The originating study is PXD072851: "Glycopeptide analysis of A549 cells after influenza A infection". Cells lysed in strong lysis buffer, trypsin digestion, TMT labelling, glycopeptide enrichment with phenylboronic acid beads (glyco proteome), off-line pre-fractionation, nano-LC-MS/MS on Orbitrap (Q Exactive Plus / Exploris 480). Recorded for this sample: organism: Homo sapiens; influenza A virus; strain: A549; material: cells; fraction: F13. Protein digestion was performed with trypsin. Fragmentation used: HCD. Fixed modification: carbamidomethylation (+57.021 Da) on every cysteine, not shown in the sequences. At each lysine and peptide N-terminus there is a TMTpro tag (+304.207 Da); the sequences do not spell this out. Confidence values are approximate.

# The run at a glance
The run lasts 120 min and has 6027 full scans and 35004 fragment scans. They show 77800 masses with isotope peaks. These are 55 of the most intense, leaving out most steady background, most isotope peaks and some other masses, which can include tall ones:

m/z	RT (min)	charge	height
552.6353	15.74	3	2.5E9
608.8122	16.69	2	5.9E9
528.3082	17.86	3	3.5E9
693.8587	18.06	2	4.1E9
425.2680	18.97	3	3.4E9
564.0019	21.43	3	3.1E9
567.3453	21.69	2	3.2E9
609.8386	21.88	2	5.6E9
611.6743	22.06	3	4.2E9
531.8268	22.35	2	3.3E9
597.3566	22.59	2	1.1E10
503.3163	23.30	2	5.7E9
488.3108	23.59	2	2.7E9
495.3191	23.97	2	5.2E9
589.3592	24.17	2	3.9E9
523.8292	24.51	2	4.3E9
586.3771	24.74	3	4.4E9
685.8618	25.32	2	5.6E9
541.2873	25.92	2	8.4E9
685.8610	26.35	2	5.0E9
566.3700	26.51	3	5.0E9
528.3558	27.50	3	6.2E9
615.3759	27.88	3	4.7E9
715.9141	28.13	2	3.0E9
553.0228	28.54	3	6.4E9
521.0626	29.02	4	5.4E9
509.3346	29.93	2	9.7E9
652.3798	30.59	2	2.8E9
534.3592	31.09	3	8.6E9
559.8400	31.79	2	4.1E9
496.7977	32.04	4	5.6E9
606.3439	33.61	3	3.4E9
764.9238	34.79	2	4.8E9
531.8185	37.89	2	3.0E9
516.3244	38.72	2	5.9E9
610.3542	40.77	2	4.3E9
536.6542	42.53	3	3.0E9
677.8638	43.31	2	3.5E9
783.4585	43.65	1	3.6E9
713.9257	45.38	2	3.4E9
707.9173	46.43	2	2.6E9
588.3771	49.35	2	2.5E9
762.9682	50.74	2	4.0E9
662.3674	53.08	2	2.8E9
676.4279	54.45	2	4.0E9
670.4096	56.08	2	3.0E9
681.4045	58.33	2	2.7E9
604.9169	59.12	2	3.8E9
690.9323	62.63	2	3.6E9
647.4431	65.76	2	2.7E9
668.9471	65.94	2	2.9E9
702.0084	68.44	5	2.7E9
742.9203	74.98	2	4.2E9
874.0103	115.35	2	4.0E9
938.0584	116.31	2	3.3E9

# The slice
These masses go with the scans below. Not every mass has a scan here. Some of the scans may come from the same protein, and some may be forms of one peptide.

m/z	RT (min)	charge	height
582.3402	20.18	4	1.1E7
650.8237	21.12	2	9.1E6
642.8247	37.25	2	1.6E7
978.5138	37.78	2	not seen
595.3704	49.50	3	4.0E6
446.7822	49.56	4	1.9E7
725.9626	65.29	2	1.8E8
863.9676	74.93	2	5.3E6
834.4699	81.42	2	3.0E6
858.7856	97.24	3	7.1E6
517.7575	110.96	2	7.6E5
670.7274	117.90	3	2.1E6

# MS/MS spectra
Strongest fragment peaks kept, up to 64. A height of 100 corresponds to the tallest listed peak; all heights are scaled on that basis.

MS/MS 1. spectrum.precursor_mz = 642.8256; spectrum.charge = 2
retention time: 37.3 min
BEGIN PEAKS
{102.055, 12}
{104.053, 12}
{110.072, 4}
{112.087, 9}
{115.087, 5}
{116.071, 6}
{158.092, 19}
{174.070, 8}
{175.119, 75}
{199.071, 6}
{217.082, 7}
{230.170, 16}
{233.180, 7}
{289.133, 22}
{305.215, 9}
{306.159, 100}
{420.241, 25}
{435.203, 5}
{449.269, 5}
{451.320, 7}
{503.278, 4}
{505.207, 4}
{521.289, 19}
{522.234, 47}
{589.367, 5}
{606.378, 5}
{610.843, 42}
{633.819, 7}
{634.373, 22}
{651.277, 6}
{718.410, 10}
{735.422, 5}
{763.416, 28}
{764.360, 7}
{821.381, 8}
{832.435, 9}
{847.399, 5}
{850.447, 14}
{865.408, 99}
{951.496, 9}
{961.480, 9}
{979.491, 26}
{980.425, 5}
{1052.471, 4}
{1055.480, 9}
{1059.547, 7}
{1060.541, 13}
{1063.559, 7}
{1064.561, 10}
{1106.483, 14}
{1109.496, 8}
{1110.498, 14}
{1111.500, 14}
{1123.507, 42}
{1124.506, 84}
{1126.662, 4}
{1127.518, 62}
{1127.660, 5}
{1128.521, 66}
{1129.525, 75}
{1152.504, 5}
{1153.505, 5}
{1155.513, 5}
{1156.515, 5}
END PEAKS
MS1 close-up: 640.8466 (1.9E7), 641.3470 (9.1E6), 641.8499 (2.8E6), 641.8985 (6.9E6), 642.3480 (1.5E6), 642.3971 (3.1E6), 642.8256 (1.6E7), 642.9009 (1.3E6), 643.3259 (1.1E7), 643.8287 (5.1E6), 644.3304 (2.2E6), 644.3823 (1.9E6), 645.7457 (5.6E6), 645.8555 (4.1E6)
Match: DTLESEMR
Confidence: confident, 99%
Source protein: DnaJ homolog subfamily C member 13 (DNAJC13, O75165)
Explained peaks: immonium E = 102.055, immonium M = 104.053, immonium R-NH3 = 112.087, y1-NH3 = 158.092, y1 = 175.119, ES-H2O internal = 199.071, ES internal = 217.082, y2-NH3 = 289.133, intact tag = 305.215, y2 = 306.159, b1 = 420.241, y3 = 435.203, b2-H2O = 503.278, y4-NH3 = 505.207, b2 = 521.289, y4 = 522.234, a3 = 606.378, prec-H2O 2+ = 633.819, b3 = 634.373, y5 = 651.277, a4 = 735.422, b4 = 763.416, y6 = 764.360, b5-H2O = 832.435, y7-H2O = 847.399, b5 = 850.447, y7 = 865.408, a6 = 951.496, b6-H2O = 961.480, b6 = 979.491

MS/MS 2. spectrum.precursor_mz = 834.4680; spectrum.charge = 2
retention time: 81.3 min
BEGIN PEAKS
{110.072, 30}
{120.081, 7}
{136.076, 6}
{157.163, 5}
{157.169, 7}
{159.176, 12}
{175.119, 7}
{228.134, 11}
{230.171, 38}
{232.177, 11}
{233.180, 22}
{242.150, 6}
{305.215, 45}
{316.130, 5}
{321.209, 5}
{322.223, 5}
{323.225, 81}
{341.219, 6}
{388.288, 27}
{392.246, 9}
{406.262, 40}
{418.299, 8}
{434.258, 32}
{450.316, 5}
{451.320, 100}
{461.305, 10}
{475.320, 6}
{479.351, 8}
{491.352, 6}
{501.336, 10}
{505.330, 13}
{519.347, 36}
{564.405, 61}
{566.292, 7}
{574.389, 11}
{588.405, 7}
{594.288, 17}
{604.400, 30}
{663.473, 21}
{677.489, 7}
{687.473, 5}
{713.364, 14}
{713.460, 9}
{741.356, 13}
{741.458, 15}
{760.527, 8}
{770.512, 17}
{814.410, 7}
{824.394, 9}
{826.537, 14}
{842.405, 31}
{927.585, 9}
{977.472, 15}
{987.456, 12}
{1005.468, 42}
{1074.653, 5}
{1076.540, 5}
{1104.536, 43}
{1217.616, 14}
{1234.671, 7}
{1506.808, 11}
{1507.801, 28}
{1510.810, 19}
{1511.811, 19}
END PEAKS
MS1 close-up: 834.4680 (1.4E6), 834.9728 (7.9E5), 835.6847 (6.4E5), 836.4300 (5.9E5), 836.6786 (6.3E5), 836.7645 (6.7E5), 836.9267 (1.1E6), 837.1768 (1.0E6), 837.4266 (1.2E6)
Match: ECFTYVLK
Confidence: confident, 99%
Source protein: Xaa-Pro aminopeptidase 1 (XPNPEP1, Q9NQW7)
Explained peaks: immonium F = 120.081, immonium Y = 136.076, intact tag = 305.215, a1 = 406.262, b1 = 434.258, y1 = 451.320, y2 = 564.405, a2 = 566.292, b2 = 594.288, y3 = 663.473, a3 = 713.364, b3 = 741.356, a4 = 814.410, b4-H2O = 824.394, y4 = 826.537, b4 = 842.405, y5 = 927.585, a5 = 977.472, b5-H2O = 987.456, b5 = 1005.468, y6 = 1074.653, a6 = 1076.540, b6 = 1104.536, b7 = 1217.616

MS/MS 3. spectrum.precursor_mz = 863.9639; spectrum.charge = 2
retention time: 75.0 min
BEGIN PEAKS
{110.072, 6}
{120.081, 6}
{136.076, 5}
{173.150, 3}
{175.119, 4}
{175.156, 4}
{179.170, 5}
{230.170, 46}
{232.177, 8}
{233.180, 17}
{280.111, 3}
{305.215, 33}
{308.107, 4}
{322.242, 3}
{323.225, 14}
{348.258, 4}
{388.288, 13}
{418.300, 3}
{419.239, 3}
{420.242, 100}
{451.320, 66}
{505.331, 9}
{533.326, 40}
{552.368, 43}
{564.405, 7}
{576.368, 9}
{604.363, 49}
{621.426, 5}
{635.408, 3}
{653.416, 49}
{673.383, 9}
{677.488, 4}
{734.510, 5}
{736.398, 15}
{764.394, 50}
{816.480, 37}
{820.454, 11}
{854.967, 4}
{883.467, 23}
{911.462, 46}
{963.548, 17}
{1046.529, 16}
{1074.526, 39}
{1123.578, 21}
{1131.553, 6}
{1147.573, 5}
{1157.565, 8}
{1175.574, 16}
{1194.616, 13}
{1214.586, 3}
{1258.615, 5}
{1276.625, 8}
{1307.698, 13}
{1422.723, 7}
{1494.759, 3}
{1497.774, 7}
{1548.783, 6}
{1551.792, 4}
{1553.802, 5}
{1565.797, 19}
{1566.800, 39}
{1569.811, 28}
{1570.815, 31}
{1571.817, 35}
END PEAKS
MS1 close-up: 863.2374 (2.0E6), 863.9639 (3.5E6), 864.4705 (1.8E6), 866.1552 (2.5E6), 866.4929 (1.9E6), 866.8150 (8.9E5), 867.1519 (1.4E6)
Match: DLACFYTTK
Confidence: probable, 90%
Source protein: DnaJ homolog subfamily C member 13 (DNAJC13, O75165)
Explained peaks: immonium F = 120.081, immonium Y = 136.076, CF-CO internal = 280.111, intact tag = 305.215, CF internal = 308.107, b1 = 420.242, y1 = 451.320, a2 = 505.331, b2 = 533.326, y2 = 552.368, a3 = 576.368, b3 = 604.363, y3-H2O = 635.408, y3 = 653.416, a4 = 736.398, b4 = 764.394, y4 = 816.480, prec-H2O 2+ = 854.967, a5 = 883.467, b5 = 911.462, y5 = 963.548, a6 = 1046.529, b6 = 1074.526, y6 = 1123.578, a7 = 1147.573, b7-H2O = 1157.565, b7 = 1175.574, y7 = 1194.616, b8-H2O = 1258.615, b8 = 1276.625, y8 = 1307.698

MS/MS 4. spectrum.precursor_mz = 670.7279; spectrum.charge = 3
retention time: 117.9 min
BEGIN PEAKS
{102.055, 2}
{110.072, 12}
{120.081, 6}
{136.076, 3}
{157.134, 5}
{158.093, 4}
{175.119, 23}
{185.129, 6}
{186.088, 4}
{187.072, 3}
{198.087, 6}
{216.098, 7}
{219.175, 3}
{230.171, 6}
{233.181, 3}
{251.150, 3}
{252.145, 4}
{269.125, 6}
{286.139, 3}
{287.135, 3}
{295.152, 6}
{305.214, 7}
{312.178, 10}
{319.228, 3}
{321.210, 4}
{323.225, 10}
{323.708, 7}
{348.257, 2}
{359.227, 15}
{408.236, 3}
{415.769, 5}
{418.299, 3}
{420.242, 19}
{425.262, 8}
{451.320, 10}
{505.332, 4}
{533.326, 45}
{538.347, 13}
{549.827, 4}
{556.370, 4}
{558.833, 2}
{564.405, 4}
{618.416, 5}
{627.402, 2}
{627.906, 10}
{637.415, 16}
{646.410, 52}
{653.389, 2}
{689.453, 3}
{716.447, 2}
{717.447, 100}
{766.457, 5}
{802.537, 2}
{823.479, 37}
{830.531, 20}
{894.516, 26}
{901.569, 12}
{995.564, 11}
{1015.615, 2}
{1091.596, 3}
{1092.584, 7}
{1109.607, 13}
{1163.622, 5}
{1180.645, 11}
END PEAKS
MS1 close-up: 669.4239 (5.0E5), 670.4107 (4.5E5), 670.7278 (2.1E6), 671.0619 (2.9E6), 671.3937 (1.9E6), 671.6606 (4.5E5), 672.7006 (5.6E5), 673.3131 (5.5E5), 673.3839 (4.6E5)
Match: DLIALANTAGEVLLHR
Confidence: confident, 99%
Source protein: Anaphase-promoting complex subunit 4 (ANAPC4, Q9UJX5)
Explained peaks: immonium E = 102.055, immonium H = 110.072, IA-CO internal = 157.134, y1-NH3 = 158.093, y1 = 175.119, IA internal = 185.129, AN internal = 186.088, GE internal = 187.072, NT-H2O internal = 198.087, NT internal = 216.098, LH internal = 251.150, ANT-H2O internal = 269.125, GEV internal = 286.139, ANT internal = 287.135, y2-NH3 = 295.152, intact tag = 305.214, y2 = 312.178, y3-NH3 = 408.236, b1 = 420.242, y3 = 425.262, a2 = 505.332, b2 = 533.326, y4 = 538.347, a3 = 618.416, y5 = 637.415, b3 = 646.410, a4 = 689.453, b4 = 717.447, y6 = 766.457, a5 = 802.537, y7 = 823.479, b5 = 830.531, y8 = 894.516, b6 = 901.569, y9 = 995.564, b7 = 1015.615, y10-H2O = 1091.596, y10-NH3 = 1092.584, y10 = 1109.607, y11-NH3 = 1163.622, y11 = 1180.645

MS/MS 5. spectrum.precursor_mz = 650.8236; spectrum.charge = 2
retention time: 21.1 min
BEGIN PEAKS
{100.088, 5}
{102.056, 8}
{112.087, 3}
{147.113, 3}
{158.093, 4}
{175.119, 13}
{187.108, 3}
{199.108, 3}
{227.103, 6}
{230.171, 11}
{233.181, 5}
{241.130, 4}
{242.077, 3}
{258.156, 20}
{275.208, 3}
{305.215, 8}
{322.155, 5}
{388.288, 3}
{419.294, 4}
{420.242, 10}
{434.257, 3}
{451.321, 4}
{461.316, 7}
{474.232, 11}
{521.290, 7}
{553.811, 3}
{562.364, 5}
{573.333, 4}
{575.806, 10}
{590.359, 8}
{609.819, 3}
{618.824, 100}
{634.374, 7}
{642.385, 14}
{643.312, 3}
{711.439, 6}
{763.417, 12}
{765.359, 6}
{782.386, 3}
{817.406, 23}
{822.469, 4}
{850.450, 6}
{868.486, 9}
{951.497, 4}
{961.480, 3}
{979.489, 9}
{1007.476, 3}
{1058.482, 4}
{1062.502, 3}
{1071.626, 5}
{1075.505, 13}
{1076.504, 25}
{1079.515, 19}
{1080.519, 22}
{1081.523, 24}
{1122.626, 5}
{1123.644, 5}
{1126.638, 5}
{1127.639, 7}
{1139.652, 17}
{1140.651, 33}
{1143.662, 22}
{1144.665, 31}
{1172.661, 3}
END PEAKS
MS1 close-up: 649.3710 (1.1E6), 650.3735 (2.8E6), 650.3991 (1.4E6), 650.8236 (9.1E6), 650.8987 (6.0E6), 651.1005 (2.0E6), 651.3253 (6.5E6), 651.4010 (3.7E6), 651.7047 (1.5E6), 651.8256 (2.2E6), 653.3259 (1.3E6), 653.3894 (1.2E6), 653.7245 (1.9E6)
Against scan 1, this peptide measures about 16.00 Da heavier. Shared peaks include that scan's b1, b2, b3, b4, b5, b6 and y1. Moved by the same mass: that scan's y2 to 322.155.
Match: DTLESEM(ox)R
Confidence: probable, 90%
Source protein: DnaJ homolog subfamily C member 13 (DNAJC13, O75165)
Explained peaks: immonium E = 102.056, immonium R-NH3 = 112.087, y1-NH3 = 158.093, y1 = 175.119, y2-CH4SO = 258.156, intact tag = 305.215, y2 = 322.155, b1 = 420.242, y4-CH4SO = 474.232, b2 = 521.290, prec-CH4SO 2+ = 618.824, b3 = 634.374, b4 = 763.417, y7-CH4SO = 817.406, b5 = 850.450, a6 = 951.497, b6-H2O = 961.480, b6 = 979.489

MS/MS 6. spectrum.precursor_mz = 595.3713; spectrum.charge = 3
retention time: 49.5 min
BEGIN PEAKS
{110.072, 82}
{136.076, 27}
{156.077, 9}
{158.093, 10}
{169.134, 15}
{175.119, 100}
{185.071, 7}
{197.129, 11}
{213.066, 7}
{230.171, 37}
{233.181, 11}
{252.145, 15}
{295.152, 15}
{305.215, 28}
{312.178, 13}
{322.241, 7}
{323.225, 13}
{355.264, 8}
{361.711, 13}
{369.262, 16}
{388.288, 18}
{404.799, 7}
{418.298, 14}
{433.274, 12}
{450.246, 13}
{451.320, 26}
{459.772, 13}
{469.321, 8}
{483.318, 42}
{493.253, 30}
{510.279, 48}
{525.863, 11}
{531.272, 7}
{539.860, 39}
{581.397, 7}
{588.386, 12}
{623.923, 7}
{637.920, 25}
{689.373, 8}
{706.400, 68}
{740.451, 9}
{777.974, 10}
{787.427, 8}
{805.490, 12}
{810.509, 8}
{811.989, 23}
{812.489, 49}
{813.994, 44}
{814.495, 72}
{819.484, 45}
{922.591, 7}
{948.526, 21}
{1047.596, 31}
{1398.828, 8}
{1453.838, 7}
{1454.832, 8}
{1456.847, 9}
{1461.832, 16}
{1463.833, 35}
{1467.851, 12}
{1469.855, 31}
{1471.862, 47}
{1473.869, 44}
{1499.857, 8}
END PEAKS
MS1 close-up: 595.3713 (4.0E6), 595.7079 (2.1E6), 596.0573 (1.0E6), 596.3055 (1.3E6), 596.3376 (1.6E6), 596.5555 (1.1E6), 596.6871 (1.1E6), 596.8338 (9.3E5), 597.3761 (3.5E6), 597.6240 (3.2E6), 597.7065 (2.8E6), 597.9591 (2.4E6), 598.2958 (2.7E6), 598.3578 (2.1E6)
Match: KVELPVPTHR
Confidence: confident, 99%
Source protein: Large ribosomal subunit protein uL4m (MRPL4, Q9BYD3)
Explained peaks: immonium H = 110.072, y1-NH3 = 158.093, PV-CO internal = 169.134, y1 = 175.119, PV internal = 197.129, y2-NH3 = 295.152, intact tag = 305.215, y2 = 312.178, b1 2+ = 369.262, b3 2+ = 483.318, y4-NH3 = 493.253, y4 = 510.279, b4 2+ = 539.860, b5 2+ = 588.386, b6 2+ = 637.920, y6-NH3 = 689.373, y6 = 706.400, y7 = 819.484, y8 = 948.526, y9 = 1047.596

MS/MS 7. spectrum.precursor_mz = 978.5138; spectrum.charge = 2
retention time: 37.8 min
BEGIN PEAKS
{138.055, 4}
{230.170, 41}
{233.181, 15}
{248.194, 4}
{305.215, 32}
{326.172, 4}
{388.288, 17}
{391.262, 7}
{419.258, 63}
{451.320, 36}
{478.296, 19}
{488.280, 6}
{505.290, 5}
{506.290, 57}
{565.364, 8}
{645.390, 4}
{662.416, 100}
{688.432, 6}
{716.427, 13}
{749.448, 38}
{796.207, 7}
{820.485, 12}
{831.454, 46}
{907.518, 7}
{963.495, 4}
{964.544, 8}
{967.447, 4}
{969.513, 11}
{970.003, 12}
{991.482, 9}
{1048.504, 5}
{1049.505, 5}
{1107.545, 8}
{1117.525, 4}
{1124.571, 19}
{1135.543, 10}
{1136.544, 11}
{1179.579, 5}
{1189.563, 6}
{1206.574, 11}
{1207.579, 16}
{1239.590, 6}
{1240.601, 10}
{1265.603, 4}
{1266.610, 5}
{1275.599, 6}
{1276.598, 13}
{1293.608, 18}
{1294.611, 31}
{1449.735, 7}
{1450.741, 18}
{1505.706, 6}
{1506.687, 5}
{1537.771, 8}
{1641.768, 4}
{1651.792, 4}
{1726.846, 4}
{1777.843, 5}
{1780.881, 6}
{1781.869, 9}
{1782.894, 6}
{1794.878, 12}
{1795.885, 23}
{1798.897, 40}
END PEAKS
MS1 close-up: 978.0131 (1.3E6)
Match: NSPLDCGSASPNK with an M+1 precursor
Confidence: confident, 99%
Source protein: Ankyrin repeat domain-containing protein 17 (ANKRD17, O75179)
Explained peaks: intact tag = 305.215, PLD internal = 326.172, a1 = 391.262, b1 = 419.258, y1 = 451.320, a2 = 478.296, b2-H2O = 488.280, b2 = 506.290, y2 = 565.364, y3-NH3 = 645.390, y3 = 662.416, a4 = 688.432, b4 = 716.427, y4 = 749.448, y5 = 820.485, b5 = 831.454, y6 = 907.518, a6 = 963.495, y7 = 964.544, b6 = 991.482, b7 = 1048.504, b7 iso1 = 1049.505, y8-NH3 = 1107.545, b8-H2O = 1117.525, y8 = 1124.571, b8 = 1135.543, b8 iso1 = 1136.544, b9 = 1206.574, b9 iso1 = 1207.579, y9 = 1239.590, y9 iso1 = 1240.601, b10-H2O = 1275.599, b10-H2O iso1 = 1276.598, b10 = 1293.608, b10 iso1 = 1294.611, y11 = 1449.735, y11 iso1 = 1450.741

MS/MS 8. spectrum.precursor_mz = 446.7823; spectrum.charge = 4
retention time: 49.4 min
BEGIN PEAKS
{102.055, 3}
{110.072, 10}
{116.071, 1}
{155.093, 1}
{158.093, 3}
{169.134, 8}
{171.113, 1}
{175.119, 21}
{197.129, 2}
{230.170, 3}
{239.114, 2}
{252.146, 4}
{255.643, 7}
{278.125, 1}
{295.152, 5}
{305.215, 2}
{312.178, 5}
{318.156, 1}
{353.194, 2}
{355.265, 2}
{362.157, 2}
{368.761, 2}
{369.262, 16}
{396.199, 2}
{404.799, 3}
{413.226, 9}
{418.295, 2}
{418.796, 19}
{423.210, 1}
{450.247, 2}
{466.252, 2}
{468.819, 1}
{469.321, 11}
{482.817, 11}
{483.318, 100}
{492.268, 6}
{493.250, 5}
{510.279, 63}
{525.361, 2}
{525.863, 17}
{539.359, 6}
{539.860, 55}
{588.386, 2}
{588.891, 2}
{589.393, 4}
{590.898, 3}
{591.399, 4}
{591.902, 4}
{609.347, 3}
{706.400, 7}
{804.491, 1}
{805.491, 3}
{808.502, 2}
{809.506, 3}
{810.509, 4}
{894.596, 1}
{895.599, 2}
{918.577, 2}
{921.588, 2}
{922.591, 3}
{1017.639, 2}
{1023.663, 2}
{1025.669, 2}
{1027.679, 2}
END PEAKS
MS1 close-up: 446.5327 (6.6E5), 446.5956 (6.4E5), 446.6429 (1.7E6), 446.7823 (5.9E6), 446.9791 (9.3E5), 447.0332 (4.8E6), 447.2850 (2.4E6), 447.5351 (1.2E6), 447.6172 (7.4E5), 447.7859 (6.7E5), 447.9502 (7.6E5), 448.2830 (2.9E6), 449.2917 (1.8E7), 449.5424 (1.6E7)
Same neutral mass as scan 6, in a different charge state and at about the same time. Recurring here: that scan's b1 2+, b3 2+, b4 2+, b5 2+, y1, y2, y4 and y6.
Match: KVELPVPTHR
Confidence: confident, 99%
Source protein: Large ribosomal subunit protein uL4m (MRPL4, Q9BYD3)
Explained peaks: immonium E = 102.055, immonium H = 110.072, y1-NH3 = 158.093, PV-CO internal = 169.134, y1 = 175.119, PV internal = 197.129, TH internal = 239.114, y4 2+ = 255.643, y2-NH3 = 295.152, intact tag = 305.215, y2 = 312.178, b1 2+ = 369.262, y3-NH3 = 396.199, y3 = 413.226, b2 2+ = 418.796, y8-NH3 2+ = 466.252, b3 2+ = 483.318, y4-H2O = 492.268, y4-NH3 = 493.250, y4 = 510.279, b4 2+ = 539.860, b5 2+ = 588.386, b5 2+ iso1 = 588.891, y5 = 609.347, y6 = 706.400

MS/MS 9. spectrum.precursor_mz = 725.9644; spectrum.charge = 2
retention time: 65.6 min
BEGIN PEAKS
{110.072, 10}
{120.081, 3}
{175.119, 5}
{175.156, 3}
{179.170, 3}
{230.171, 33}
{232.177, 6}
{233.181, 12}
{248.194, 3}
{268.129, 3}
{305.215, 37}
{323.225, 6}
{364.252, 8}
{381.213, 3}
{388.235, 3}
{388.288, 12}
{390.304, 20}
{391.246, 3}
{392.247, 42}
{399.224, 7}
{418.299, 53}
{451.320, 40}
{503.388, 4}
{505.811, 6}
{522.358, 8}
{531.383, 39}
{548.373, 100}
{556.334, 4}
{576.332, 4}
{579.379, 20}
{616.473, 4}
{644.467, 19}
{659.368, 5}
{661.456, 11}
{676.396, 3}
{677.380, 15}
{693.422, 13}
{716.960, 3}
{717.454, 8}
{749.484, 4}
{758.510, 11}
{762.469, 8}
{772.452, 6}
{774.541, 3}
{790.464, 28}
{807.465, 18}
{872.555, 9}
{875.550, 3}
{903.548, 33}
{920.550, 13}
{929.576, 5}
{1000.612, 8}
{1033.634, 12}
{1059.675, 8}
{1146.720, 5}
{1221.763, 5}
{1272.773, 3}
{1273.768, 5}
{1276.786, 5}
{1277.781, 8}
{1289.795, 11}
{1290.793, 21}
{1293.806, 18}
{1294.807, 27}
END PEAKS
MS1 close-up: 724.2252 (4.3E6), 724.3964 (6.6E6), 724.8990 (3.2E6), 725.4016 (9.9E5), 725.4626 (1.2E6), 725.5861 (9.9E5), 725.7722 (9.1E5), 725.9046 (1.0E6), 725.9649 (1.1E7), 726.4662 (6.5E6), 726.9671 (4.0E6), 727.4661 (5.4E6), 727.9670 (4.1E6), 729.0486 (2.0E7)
Match: LLLNNGAK
Confidence: confident, 99%
Source protein: Aldo-keto reductase family 1 member B1 (AKR1B1, P15121)
Explained peaks: intact tag = 305.215, a1 = 390.304, b1 = 418.299, y1 = 451.320, a2 = 503.388, y2 = 522.358, b2 = 531.383, y3 = 579.379, a3 = 616.473, b3 = 644.467, y4-NH3 = 676.396, y4 = 693.422, prec-H2O 2+ = 716.960, prec-NH3 2+ = 717.454, b4 = 758.510, y5 = 807.465, b5 = 872.555, y6 = 920.550, b6 = 929.576, b7 = 1000.612, y7 = 1033.634
Another precursor seems to contribute: SPSTLLPK (2+), giving y2 = 548.373, b3 = 576.332, y3 = 661.456, b4 = 677.380, y4 = 774.541, b5 = 790.464, b6 = 903.548, y7 = 1059.675

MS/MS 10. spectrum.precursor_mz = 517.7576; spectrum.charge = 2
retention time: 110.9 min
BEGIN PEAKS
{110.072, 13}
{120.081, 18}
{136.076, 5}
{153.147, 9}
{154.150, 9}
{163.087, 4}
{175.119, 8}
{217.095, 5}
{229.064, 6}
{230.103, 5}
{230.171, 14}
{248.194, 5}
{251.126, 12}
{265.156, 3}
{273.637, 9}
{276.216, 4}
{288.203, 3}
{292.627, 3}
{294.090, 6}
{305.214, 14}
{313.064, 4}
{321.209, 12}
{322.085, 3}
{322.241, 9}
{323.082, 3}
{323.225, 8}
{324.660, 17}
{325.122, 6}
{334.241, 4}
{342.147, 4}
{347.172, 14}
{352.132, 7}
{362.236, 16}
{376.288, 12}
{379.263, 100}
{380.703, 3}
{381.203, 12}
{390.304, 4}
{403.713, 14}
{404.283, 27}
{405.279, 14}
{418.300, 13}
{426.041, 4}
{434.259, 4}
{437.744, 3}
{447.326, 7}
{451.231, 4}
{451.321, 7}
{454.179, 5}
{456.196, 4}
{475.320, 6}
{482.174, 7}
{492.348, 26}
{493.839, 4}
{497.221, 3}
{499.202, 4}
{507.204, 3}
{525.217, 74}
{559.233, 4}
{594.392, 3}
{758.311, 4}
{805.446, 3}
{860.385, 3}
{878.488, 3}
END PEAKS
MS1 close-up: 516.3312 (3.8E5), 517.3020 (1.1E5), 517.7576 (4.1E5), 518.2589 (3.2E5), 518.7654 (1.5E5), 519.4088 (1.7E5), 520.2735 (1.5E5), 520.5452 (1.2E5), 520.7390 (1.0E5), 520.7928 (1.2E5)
Match: no confident match

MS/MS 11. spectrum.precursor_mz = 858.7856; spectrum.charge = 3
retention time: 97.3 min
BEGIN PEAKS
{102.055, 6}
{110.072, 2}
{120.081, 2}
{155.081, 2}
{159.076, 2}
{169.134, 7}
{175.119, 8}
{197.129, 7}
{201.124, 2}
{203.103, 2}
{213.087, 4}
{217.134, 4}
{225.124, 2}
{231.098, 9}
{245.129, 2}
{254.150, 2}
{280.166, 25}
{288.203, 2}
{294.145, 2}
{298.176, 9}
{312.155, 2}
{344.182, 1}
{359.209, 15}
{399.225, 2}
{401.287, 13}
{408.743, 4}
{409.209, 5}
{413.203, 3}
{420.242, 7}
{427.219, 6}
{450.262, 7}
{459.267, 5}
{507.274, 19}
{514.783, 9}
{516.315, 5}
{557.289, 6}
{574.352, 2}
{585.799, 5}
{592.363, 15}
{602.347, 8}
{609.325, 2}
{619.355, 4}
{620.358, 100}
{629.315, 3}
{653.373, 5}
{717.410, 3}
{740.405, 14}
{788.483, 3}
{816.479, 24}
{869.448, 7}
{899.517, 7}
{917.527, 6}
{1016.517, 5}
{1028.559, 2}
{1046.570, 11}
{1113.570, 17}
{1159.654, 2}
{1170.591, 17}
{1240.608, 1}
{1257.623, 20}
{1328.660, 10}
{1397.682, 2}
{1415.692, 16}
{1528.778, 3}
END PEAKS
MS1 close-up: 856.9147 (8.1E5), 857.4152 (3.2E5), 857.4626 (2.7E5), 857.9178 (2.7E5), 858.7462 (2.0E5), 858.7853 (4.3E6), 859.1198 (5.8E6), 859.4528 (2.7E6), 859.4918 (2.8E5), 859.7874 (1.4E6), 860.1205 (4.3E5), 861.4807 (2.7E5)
Match: DSIPVTELSASGPFESHDLLR
Confidence: confident, 99%
Source protein: Proteasome maturation protein (POMP, Q9Y244)
Explained peaks: immonium E = 102.055, immonium H = 110.072, immonium F = 120.081, GP internal = 155.081, SA internal = 159.076, PV-CO internal = 169.134, y1 = 175.119, PV internal = 197.129, SI internal = 201.124, TE-CO internal = 203.103, TE-H2O internal = 213.087, PF-CO internal = 217.134, TE internal = 231.098, PF internal = 245.129, SIP-H2O internal = 280.166, y2 = 288.203, SIP internal = 298.176, TEL internal = 344.182, y3 = 401.287, b1 = 420.242, PVTE internal = 427.219, b2 = 507.274, y4 = 516.315, y9 2+ = 557.289, y10 2+ = 585.799, a3 = 592.363, b3-H2O = 602.347, b3 = 620.358, y11 2+ = 629.315, y5 = 653.373, b4 = 717.410, y6 = 740.405, a5 = 788.483, b5 = 816.479, y7 = 869.448, b6-H2O = 899.517, b6 = 917.527, y8 = 1016.517, b7-H2O = 1028.559, b7 = 1046.570, y9 = 1113.570, b8 = 1159.654, y10 = 1170.591, y11 = 1257.623, y12 = 1328.660, y13-H2O = 1397.682, y13 = 1415.692, y14 = 1528.778

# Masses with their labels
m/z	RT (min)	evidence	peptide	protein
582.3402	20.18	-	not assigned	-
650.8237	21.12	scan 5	DTLESEM(ox)R	DNAJC13
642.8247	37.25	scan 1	DTLESEMR	DNAJC13
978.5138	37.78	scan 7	NSPLDCGSASPNK with an M+1 precursor	ANKRD17
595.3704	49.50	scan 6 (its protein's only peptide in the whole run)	KVELPVPTHR	MRPL4 (rests on one peptide)
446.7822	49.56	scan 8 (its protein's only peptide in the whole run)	KVELPVPTHR	MRPL4 (rests on one peptide)
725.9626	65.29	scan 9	LLLNNGAK	AKR1B1
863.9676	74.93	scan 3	DLACFYTTK	DNAJC13
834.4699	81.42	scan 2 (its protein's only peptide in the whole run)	ECFTYVLK	XPNPEP1 (rests on one peptide)
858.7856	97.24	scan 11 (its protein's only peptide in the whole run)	DSIPVTELSASGPFESHDLLR	POMP (rests on one peptide)
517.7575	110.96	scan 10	not assigned	-
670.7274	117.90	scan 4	DLIALANTAGEVLLHR	ANAPC4

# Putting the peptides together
- Scans 1, 3 and 5: 2 peptides of DnaJ homolog subfamily C member 13 (DNAJC13, O75165). These scans cover residues 9-17 and 786-793 of its 2243 residues.